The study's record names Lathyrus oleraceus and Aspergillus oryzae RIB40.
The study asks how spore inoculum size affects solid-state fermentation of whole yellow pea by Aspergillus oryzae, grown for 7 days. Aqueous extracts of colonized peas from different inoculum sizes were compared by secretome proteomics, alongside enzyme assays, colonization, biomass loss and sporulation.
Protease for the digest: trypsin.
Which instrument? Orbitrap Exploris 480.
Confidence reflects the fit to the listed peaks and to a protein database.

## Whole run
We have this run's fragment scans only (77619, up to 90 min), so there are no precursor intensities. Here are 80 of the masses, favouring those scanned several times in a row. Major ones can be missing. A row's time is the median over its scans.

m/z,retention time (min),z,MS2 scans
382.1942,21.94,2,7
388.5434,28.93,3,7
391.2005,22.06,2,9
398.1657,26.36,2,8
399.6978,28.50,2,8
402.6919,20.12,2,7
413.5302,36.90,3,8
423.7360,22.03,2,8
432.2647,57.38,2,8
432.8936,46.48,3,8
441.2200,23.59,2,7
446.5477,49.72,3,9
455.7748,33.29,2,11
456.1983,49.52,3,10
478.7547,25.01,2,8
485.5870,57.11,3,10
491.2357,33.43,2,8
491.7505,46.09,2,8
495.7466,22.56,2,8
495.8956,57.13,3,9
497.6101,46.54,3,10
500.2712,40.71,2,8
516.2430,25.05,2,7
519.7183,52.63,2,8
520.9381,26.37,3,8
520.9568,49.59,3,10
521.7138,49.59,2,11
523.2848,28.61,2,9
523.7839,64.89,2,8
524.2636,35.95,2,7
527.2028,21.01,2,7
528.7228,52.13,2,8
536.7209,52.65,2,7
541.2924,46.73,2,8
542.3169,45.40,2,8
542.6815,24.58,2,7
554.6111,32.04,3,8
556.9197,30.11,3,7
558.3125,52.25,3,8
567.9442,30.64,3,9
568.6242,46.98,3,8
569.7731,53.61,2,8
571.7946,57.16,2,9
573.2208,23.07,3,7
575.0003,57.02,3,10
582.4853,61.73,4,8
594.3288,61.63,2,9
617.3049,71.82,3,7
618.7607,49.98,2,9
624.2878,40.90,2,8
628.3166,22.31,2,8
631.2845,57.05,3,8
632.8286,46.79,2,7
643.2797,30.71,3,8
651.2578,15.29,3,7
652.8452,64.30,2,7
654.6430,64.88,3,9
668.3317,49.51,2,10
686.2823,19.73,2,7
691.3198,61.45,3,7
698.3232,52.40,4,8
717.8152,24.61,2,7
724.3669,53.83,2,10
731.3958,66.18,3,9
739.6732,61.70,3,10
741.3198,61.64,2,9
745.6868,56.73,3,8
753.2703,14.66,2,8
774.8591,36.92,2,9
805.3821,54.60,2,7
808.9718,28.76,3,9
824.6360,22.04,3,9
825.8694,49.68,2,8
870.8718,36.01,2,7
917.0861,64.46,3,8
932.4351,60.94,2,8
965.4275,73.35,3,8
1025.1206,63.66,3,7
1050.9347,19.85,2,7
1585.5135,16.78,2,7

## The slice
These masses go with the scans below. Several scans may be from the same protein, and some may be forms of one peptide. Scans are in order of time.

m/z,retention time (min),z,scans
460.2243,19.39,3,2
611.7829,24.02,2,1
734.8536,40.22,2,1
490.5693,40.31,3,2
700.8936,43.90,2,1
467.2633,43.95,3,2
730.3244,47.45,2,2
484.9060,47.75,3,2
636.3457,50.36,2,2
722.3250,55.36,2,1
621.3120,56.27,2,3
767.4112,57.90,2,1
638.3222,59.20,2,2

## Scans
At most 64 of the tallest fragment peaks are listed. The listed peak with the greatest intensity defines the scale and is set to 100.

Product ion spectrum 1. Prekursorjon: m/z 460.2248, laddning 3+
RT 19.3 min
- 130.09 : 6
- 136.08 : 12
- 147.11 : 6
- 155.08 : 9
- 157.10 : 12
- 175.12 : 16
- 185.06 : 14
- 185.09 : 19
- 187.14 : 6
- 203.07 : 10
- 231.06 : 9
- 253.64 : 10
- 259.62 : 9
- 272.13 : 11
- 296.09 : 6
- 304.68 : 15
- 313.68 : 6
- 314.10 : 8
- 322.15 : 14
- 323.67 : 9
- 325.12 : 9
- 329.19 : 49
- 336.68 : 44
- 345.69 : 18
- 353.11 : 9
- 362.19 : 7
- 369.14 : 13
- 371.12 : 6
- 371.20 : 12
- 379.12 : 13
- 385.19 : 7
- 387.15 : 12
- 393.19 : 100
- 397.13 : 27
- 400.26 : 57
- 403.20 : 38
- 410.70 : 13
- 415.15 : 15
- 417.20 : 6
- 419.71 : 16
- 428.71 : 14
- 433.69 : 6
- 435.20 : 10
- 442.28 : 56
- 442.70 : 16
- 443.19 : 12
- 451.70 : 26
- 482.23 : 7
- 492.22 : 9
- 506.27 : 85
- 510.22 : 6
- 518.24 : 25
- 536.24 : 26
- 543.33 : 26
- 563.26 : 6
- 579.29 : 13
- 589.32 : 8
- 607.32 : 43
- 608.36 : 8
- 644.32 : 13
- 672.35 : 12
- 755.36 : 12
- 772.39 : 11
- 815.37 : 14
Explained peaks:
* 147.11 = y1+
* 400.26 = y4+
* 644.32 = y6+
* 772.39 = y7+
* 272.13 = b2+
* 435.20 = b3+
* 536.24 = b4+
* 130.09 = y1-NH3+
* 755.36 = y7-NH3+
* 518.24 = b4-H2O+
* 259.62 = b4-H2O++
* 136.08 = imm. Y
Call: RDYTAQEDPGVK, secure
Protein: Transaldolase (AO090020000520, Q2U426)

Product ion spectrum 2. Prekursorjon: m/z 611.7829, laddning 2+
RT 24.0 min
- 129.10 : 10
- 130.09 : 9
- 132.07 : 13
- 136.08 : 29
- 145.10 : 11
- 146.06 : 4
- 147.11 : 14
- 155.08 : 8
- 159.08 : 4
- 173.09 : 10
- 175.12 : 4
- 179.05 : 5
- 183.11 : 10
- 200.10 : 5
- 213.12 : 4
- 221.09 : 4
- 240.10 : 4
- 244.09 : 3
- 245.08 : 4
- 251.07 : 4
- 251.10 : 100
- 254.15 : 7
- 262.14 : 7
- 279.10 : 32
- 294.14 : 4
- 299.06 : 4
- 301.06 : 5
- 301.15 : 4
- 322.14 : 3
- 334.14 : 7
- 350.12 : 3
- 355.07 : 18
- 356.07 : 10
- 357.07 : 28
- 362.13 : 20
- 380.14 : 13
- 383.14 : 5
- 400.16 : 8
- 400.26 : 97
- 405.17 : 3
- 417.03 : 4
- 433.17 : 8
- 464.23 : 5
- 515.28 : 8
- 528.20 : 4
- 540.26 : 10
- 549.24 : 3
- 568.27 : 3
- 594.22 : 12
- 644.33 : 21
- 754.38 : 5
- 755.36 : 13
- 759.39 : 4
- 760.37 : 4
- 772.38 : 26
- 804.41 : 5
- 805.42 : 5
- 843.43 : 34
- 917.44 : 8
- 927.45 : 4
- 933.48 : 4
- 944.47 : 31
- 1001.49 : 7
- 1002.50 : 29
Against scan 1, this peptide measures about 156.10 Da lighter. Shared peaks include scan 1's y1+, y4+, y6+ and y7+. Shifted by that mass: scan 1's b3+ to 279.10 (b2+ here), b4+ to 380.14 (b3+ here).
Explained peaks:
* 147.11 = y1+
* 400.26 = y4+
* 515.28 = y5+
* 644.33 = y6+
* 772.38 = y7+
* 843.43 = y8+
* 944.47 = y9+
* 279.10 = b2+
* 380.14 = b3+
* 129.10 = y1-H2O+
* 130.09 = y1-NH3+
* 754.38 = y7-H2O+
* 755.36 = y7-NH3+
* 927.45 = y9-NH3+
* 464.23 = y9-NH3++
* 362.13 = b3-H2O+
* 433.17 = b4-H2O+
* 251.10 = a2+
* 145.10 = int(TA-CO)
* 155.08 = int(PG)
* 173.09 = int(TA)
* 200.10 = int(AQ)
* 245.08 = int(ED)
* 254.15 = int(PGV)
* 301.15 = int(TAQ)
* 136.08 = imm. Y
Call: DYTAQEDPGVK, secure
Protein: Transaldolase (AO090020000520, Q2U426)

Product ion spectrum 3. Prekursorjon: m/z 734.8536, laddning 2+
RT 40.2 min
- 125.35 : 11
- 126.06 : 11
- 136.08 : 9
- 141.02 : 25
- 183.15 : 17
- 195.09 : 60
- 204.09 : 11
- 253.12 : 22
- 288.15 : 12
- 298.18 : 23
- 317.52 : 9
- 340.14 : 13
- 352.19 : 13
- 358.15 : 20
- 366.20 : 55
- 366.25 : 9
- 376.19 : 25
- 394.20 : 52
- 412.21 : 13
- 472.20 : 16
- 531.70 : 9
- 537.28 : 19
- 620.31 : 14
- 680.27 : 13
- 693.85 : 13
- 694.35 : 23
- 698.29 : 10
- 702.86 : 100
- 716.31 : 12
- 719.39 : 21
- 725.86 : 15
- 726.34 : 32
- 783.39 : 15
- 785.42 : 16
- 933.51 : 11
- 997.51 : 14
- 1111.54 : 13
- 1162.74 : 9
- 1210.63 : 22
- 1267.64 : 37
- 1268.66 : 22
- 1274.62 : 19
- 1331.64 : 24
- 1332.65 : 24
Explained peaks:
* 537.28 = y5+
* 783.39 = y7+
* 997.51 = y9+
* 1111.54 = y10+
* 1274.62 = y11+
* 1331.64 = y12+
* 195.09 = b2+
* 358.15 = b3+
* 472.20 = b4+
* 1210.63 = y11-CH4SO+
* 1267.64 = y12-CH4SO+
* 340.14 = b3-H2O+
* 702.86 = precursor-CH4SO++
* 726.34 = precursor-NH3++
* 136.08 = imm. Y
* 1332.65 = y12+ M+1
Call: HGYNTIVM[+15.9949]GASFR, secure
Protein: Transaldolase (AO090020000520, Q2U426)

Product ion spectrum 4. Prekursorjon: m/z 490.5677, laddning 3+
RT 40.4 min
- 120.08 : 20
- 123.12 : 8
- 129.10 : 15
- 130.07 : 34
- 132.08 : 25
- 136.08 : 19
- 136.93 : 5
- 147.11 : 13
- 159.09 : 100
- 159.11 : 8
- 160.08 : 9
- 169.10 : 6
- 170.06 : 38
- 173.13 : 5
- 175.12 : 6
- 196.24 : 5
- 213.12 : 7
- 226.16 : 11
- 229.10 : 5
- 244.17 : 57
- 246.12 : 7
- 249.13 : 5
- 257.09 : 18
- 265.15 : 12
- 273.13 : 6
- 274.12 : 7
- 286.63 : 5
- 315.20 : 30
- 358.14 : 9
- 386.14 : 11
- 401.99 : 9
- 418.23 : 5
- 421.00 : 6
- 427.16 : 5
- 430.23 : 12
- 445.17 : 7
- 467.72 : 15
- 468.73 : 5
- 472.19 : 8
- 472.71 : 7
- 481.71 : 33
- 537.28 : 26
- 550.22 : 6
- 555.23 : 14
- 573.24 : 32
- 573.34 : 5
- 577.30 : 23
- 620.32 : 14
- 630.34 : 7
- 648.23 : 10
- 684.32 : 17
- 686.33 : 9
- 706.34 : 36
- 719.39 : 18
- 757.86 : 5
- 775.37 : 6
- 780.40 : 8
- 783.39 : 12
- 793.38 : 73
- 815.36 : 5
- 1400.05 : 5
Explained peaks:
* 175.12 = y1+
* 537.28 = y5+
* 684.32 = y6+
* 783.39 = y7+
* 358.14 = b3+
* 472.19 = b4+
* 573.24 = b5+
* 686.33 = b6+
* 620.32 = y6-CH4SO+
* 555.23 = b5-H2O+
* 120.08 = imm. F
* 136.08 = imm. Y
Call: HGYNTIVM[+15.9949]GASFR at M+1, probable
Protein: Transaldolase (AO090020000520, Q2U426)

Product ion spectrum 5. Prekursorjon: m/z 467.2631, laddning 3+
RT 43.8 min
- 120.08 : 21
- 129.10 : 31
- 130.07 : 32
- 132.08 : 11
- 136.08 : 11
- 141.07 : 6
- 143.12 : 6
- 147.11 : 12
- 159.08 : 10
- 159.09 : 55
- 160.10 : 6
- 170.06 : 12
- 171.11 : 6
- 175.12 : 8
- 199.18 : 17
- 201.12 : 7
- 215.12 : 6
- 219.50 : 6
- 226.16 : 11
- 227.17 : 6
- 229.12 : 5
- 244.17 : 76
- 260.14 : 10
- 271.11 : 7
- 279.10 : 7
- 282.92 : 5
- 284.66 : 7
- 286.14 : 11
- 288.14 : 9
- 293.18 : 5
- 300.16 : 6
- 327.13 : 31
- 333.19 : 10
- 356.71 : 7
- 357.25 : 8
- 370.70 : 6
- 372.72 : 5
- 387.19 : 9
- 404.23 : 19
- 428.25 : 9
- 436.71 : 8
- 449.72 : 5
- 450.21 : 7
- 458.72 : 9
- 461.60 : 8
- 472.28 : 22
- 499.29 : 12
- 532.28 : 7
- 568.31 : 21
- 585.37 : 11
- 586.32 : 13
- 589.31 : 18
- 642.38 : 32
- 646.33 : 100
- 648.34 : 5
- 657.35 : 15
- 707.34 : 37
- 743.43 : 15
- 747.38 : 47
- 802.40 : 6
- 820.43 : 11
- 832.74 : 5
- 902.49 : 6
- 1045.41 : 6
Explained peaks:
* 147.11 = y1+
* 244.17 = y2+
* 357.25 = y3+
* 472.28 = y4+
* 585.37 = y5+
* 293.18 = y5++
* 642.38 = y6+
* 743.43 = y7+
* 428.25 = b4+
* 499.29 = b5+
* 586.32 = b6+
* 657.35 = b7+
* 129.10 = y1-H2O+
* 226.16 = y2-H2O+
* 568.31 = b6-H2O+
* 284.66 = b6-H2O++
* 370.70 = b8-H2O++
* 461.60 = precursor-NH3+++
* 286.14 = int(GLD)
* 300.16 = int(LDA)
* 387.19 = int(TGLD)
Call: KLDAASATGLDIPK, secure
Protein: Transaldolase (AO090020000520, Q2U426)

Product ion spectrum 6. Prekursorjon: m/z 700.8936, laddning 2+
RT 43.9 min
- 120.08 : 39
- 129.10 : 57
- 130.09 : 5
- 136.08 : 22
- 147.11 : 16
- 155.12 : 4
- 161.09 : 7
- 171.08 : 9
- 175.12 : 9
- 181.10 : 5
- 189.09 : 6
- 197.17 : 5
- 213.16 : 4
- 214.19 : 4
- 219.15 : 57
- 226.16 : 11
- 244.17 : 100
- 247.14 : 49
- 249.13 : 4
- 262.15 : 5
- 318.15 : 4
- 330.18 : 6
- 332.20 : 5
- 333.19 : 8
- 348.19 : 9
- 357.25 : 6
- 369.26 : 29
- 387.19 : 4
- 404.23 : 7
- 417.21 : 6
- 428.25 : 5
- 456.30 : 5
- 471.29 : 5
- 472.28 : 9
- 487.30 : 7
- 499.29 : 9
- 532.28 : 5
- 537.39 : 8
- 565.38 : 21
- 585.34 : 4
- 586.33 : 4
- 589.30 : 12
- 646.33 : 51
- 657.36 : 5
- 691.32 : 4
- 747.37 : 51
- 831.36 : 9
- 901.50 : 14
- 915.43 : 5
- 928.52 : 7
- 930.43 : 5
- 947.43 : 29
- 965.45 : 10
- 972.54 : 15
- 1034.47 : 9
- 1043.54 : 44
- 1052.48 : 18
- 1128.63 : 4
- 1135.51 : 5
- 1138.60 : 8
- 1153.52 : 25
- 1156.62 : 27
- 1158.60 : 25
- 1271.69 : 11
Explained peaks:
* 147.11 = y1+
* 244.17 = y2+
* 357.25 = y3+
* 472.28 = y4+
* 901.50 = y9+
* 972.54 = y10+
* 1158.60 = y12+
* 1271.69 = y13+
* 428.25 = b4+
* 499.29 = b5+
* 586.33 = b6+
* 657.36 = b7+
* 928.52 = b10+
* 1043.54 = b11+
* 1156.62 = b12+
* 129.10 = y1-H2O+
* 130.09 = y1-NH3+
* 226.16 = y2-H2O+
* 1138.60 = b12-H2O+
* 214.19 = a2+
* 471.29 = a5+
* 1128.63 = a12+
* 387.19 = int(TGLD)
Call: KLDAASATGLDIPK at M+1, secure
Protein: Transaldolase (AO090020000520, Q2U426)

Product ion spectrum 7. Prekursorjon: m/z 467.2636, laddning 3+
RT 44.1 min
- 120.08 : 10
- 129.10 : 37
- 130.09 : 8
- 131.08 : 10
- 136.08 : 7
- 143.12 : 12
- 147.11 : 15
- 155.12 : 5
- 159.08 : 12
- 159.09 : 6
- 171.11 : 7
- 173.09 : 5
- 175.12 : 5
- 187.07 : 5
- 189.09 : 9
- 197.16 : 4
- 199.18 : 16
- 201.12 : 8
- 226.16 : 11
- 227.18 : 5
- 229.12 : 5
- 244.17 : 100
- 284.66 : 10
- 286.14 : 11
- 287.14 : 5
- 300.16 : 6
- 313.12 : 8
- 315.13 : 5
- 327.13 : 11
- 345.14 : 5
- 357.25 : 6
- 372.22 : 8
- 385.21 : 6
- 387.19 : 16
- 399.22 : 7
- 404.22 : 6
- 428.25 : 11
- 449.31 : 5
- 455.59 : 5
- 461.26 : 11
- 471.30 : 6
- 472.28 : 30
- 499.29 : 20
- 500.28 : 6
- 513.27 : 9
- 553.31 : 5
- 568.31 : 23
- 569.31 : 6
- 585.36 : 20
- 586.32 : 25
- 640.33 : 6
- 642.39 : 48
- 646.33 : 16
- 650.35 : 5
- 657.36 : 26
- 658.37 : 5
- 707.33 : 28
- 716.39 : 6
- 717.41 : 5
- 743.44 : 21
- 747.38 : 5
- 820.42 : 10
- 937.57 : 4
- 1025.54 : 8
Same precursor as scan 5 and at about the same time. Shared peaks include that scan's b7+, y1+, y2+, y3+, y4+, y5+, y6+ and y7+.
Explained peaks:
* 147.11 = y1+
* 244.17 = y2+
* 357.25 = y3+
* 472.28 = y4+
* 585.36 = y5+
* 642.39 = y6+
* 743.44 = y7+
* 372.22 = y7++
* 428.25 = b4+
* 499.29 = b5+
* 586.32 = b6+
* 657.36 = b7+
* 129.10 = y1-H2O+
* 130.09 = y1-NH3+
* 226.16 = y2-H2O+
* 568.31 = b6-H2O+
* 284.66 = b6-H2O++
* 640.33 = b7-NH3+
* 399.22 = b9-H2O++
* 1025.54 = b11-H2O+
* 513.27 = b11-H2O++
* 471.30 = a5+
* 461.26 = precursor-H2O+++
* 131.08 = int(AS-CO)
* 143.12 = int(GL-CO)
* 159.08 = int(AS)
* 171.11 = int(GL)
* 173.09 = int(AT)
* 187.07 = int(DA)
* 201.12 = int(LD-CO)
* 229.12 = int(LD)
* 286.14 = int(GLD)
* 300.16 = int(LDA)
* 345.14 = int(DAAS)
* 387.19 = int(TGLD)
Call: KLDAASATGLDIPK, secure
Protein: Transaldolase (AO090020000520, Q2U426)

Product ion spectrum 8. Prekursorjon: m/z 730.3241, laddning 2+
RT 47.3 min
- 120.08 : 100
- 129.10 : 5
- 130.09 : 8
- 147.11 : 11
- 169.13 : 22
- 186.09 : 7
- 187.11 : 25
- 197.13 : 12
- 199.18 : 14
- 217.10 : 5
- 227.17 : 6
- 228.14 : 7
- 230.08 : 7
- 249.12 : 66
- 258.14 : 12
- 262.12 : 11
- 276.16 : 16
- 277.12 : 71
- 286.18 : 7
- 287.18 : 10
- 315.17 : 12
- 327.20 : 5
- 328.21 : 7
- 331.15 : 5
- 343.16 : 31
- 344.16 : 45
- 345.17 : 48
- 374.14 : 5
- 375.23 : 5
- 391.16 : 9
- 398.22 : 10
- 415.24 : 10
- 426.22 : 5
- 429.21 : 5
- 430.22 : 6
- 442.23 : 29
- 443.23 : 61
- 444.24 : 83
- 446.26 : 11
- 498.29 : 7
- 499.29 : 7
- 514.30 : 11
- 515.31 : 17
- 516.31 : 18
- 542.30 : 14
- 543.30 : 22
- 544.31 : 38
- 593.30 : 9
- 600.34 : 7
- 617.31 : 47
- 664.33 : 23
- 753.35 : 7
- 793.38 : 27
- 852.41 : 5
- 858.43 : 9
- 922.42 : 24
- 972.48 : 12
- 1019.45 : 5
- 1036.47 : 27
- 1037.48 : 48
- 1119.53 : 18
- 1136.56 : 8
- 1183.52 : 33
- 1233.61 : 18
Explained peaks:
* 147.11 = y1+
* 276.16 = y2+
* 375.23 = y3+
* 446.26 = y4+
* 593.30 = y5+
* 664.33 = y6+
* 793.38 = y7+
* 922.42 = y8+
* 1036.47 = y9+
* 1183.52 = y10+
* 277.12 = b2+
* 129.10 = y1-H2O+
* 130.09 = y1-NH3+
* 258.14 = y2-H2O+
* 600.34 = y6-CH4SO+
* 858.43 = y8-CH4SO+
* 1019.45 = y9-NH3+
* 1119.53 = y10-CH4SO+
* 249.12 = a2+
* 391.16 = int(EFN)
* 120.08 = imm. F
Call: FEFNEEAM[+15.9949]AVEK, secure
Protein: Transaldolase (AO090020000520, Q2U426)

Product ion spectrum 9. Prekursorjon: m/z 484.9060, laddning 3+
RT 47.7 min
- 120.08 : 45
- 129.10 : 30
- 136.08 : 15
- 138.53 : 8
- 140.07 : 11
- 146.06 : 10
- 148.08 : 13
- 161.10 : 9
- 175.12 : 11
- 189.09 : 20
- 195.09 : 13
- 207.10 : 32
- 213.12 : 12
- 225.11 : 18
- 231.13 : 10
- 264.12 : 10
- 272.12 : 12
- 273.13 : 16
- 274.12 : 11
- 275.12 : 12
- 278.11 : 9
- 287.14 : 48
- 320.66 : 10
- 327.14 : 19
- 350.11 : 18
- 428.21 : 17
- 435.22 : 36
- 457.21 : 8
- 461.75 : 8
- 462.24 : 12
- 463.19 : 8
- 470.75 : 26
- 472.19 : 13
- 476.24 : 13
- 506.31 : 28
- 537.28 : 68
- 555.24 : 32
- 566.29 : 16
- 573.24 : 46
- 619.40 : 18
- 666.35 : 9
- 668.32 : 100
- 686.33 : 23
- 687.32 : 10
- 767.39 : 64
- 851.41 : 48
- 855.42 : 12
Compared with scan 3, the neutral mass is about 16.00 Da lighter. Shared peaks include scan 3's b2+, b4+ and y5+. Moved by the same mass: that scan's y7+ to 767.39.
Explained peaks:
* 175.12 = y1+
* 537.28 = y5+
* 668.32 = y6+
* 767.39 = y7+
* 195.09 = b2+
* 472.19 = b4+
* 573.24 = b5+
* 686.33 = b6+
* 555.24 = b5-H2O+
* 278.11 = int(YN)
* 120.08 = imm. F
* 136.08 = imm. Y
Call: HGYNTIVMGASFR, secure
Protein: Transaldolase (AO090020000520, Q2U426)

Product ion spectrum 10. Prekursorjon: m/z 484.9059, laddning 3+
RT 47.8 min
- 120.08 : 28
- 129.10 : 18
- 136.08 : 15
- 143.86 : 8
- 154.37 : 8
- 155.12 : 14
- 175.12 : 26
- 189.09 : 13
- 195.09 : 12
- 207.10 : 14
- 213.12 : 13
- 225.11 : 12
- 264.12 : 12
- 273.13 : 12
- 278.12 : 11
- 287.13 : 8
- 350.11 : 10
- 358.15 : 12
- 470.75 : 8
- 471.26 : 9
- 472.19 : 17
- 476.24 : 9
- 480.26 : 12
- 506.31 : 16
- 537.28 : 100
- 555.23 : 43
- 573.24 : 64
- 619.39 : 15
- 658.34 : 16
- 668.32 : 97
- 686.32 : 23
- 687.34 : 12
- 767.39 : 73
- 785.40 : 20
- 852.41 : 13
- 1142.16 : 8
Same precursor as scan 9 and at about the same time. Recurring here: that scan's b2+, b4+, b5+, b6+, y1+, y5+, y6+ and y7+.
Explained peaks:
* 175.12 = y1+
* 480.26 = y4+
* 537.28 = y5+
* 668.32 = y6+
* 767.39 = y7+
* 195.09 = b2+
* 358.15 = b3+
* 472.19 = b4+
* 573.24 = b5+
* 686.32 = b6+
* 785.40 = b7+
* 555.23 = b5-H2O+
* 278.12 = b5-H2O++
* 120.08 = imm. F
* 136.08 = imm. Y
Call: HGYNTIVMGASFR, secure
Protein: Transaldolase (AO090020000520, Q2U426)

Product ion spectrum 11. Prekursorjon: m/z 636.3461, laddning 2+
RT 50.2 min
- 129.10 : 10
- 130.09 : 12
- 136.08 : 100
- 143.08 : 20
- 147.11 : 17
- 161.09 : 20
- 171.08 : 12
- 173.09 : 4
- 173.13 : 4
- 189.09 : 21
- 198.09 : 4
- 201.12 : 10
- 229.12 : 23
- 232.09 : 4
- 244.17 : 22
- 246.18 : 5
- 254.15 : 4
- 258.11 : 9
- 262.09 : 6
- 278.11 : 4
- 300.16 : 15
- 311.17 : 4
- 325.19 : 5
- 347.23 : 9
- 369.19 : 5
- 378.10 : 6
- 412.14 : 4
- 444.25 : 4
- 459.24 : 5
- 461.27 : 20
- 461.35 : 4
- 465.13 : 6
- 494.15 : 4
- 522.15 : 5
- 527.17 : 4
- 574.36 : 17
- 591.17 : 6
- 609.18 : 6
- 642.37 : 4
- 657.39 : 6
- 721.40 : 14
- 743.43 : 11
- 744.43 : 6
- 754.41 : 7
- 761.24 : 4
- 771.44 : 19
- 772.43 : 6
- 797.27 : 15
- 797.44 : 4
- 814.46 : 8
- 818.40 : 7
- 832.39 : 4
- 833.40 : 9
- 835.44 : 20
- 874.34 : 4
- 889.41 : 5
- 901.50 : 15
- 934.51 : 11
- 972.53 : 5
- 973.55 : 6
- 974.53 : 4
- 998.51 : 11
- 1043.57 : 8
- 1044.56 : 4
Against scan 5, this peptide measures about 128.09 Da lighter. The peaks in common include scan 5's y1+, y2+, y6+ and y7+. Shifted by that mass: scan 5's b4+ to 300.16 (b3+ here).
Explained peaks:
* 147.11 = y1+
* 244.17 = y2+
* 642.37 = y6+
* 743.43 = y7+
* 814.46 = y8+
* 901.50 = y9+
* 972.53 = y10+
* 1043.57 = y11+
* 229.12 = b2+
* 300.16 = b3+
* 129.10 = y1-H2O+
* 130.09 = y1-NH3+
* 797.44 = y8-NH3+
* 201.12 = a2+
* 258.11 = int(DAA)
Call: LDAASATGLDIPK, secure
Protein: Transaldolase (AO090020000520, Q2U426)

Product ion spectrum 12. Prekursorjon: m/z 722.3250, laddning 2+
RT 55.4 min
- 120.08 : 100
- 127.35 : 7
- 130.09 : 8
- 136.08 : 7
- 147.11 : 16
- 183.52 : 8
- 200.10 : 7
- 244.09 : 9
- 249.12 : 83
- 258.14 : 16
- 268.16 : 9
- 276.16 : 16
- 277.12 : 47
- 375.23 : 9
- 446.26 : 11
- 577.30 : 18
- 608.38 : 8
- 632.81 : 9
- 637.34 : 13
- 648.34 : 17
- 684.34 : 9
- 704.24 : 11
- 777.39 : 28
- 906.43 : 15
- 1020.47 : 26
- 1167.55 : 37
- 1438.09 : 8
Compared with scan 8, the neutral mass is about 16.00 Da lighter. Shared peaks include scan 8's b2+, y1+, y2+, y3+ and y4+. Shifted by that mass: that scan's y5+ to 577.30, y6+ to 648.34, y7+ to 777.39, y8+ to 906.43, y9+ to 1020.47.
Explained peaks:
* 147.11 = y1+
* 276.16 = y2+
* 375.23 = y3+
* 446.26 = y4+
* 577.30 = y5+
* 648.34 = y6+
* 777.39 = y7+
* 906.43 = y8+
* 1020.47 = y9+
* 1167.55 = y10+
* 277.12 = b2+
* 130.09 = y1-NH3+
* 258.14 = y2-H2O+
* 249.12 = a2+
* 244.09 = int(NE)
* 120.08 = imm. F
Call: FEFNEEAMAVEK, secure
Protein: Transaldolase (AO090020000520, Q2U426)

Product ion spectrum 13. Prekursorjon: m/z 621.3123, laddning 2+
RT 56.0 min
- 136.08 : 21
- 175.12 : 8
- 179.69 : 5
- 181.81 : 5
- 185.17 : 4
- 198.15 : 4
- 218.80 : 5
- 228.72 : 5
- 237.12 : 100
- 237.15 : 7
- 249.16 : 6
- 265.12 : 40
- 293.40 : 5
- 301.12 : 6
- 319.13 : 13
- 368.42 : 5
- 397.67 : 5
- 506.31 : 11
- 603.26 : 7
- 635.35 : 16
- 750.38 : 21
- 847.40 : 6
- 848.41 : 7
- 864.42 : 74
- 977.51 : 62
Explained peaks:
* 175.12 = y1+
* 506.31 = y4+
* 635.35 = y5+
* 750.38 = y6+
* 864.42 = y7+
* 977.51 = y8+
* 265.12 = b2+
* 847.40 = y7-NH3+
* 237.12 = a2+
* 136.08 = imm. Y
Call: TYINDEALFR, secure
Protein: Transaldolase (AO090020000520, Q2U426)

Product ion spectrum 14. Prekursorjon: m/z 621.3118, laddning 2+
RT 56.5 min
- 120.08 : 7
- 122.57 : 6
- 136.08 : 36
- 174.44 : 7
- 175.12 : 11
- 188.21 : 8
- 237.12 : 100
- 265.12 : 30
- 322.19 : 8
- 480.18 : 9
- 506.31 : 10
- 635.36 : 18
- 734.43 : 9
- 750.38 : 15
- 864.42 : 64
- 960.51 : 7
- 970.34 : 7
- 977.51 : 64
The same precursor as scan 13 and at about the same time. The peaks in common include that scan's b2+, y1+, y4+, y5+, y6+, y7+ and y8+.
Explained peaks:
* 175.12 = y1+
* 322.19 = y2+
* 506.31 = y4+
* 635.36 = y5+
* 750.38 = y6+
* 864.42 = y7+
* 977.51 = y8+
* 265.12 = b2+
* 237.12 = a2+
* 120.08 = imm. F
* 136.08 = imm. Y
Call: TYINDEALFR, secure
Protein: Transaldolase (AO090020000520, Q2U426)

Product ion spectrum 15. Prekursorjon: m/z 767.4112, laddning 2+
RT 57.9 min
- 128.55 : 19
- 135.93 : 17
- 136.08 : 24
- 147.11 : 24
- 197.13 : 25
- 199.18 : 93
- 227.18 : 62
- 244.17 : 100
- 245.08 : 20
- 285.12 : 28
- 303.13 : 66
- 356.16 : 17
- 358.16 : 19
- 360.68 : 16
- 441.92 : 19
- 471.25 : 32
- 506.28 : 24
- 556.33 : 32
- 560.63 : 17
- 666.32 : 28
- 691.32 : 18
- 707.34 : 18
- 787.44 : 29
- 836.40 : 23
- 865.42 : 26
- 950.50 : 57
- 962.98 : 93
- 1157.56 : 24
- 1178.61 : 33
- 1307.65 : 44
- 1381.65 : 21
Explained peaks:
* 147.11 = y1+
* 244.17 = y2+
* 950.50 = y9+
* 1178.61 = y11+
* 1307.65 = y12+
* 227.18 = b2+
* 471.25 = b4+
* 199.18 = a2+
* 197.13 = int(VP)
* 245.08 = int(ED)
* 358.16 = int(LED)
* 136.08 = imm. Y
Call: LLEDLYNSTAAVPK, secure
Protein: Transaldolase (AO090020000520, Q2U426)

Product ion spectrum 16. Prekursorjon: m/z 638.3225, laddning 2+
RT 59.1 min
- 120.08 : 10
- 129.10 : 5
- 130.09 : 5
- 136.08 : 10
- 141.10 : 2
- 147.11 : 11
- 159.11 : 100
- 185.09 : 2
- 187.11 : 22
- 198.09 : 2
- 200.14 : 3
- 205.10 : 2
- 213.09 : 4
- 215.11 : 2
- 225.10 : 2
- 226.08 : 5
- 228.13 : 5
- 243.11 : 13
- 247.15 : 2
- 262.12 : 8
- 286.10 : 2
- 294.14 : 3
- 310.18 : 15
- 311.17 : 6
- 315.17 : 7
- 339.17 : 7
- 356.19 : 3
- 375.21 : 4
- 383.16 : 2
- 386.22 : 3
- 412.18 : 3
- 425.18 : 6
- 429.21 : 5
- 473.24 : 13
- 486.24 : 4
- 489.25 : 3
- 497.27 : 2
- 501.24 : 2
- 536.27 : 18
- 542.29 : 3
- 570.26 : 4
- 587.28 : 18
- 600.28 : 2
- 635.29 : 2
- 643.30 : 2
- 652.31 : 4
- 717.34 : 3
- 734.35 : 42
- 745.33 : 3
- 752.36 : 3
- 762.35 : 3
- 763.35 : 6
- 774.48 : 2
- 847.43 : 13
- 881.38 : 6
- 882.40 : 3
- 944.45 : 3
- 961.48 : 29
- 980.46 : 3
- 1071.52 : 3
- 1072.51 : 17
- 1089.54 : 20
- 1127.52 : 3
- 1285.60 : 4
Explained peaks:
* 147.11 = y1+
* 310.18 = y2+
* 473.24 = y3+
* 587.28 = y4+
* 734.35 = y5+
* 847.43 = y6+
* 961.48 = y7+
* 1089.54 = y8+
* 187.11 = b2+
* 315.17 = b3+
* 429.21 = b4+
* 542.29 = b5+
* 129.10 = y1-H2O+
* 130.09 = y1-NH3+
* 570.26 = y4-NH3+
* 944.45 = y7-NH3+
* 1072.51 = y8-NH3+
* 412.18 = b4-NH3+
* 159.11 = a2+
* 200.14 = int(VQ-CO)
* 215.11 = int(QN-CO)
* 228.13 = int(VQ)
* 243.11 = int(QN)
* 262.12 = int(FN)
* 356.19 = int(QNI)
* 375.21 = int(NIF)
* 425.18 = int(FNY)
* 489.25 = int(NIFN)
* 120.08 = imm. F
* 136.08 = imm. Y
Call: SVQNIFNYYK, secure
Protein: Transaldolase (AO090020000520, Q2U426)

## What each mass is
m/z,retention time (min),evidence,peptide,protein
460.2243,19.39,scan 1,RDYTAQEDPGVK,Transaldolase (Q2U426)
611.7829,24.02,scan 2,DYTAQEDPGVK,Transaldolase (Q2U426)
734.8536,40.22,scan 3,HGYNTIVM[+15.9949]GASFR,Transaldolase (Q2U426)
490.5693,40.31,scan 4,HGYNTIVM[+15.9949]GASFR at M+1,Transaldolase (Q2U426)
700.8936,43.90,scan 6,KLDAASATGLDIPK at M+1,Transaldolase (Q2U426)
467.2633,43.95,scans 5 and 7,KLDAASATGLDIPK,Transaldolase (Q2U426)
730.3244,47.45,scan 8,FEFNEEAM[+15.9949]AVEK,Transaldolase (Q2U426)
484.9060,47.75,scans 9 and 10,HGYNTIVMGASFR,Transaldolase (Q2U426)
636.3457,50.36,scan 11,LDAASATGLDIPK,Transaldolase (Q2U426)
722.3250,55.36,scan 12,FEFNEEAMAVEK,Transaldolase (Q2U426)
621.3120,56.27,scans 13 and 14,TYINDEALFR,Transaldolase (Q2U426)
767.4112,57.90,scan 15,LLEDLYNSTAAVPK,Transaldolase (Q2U426)
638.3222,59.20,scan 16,SVQNIFNYYK,Transaldolase (Q2U426)

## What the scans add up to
- Scans 1, 2, 3, 4, 5, 6, 7, 8, 9, 10, 11, 12, 13, 14, 15 and 16: 9 peptides of Transaldolase (AO090020000520, Q2U426). These scans cover residues 202-223, 225-237, 257-284 and 286-307 of its 332 residues.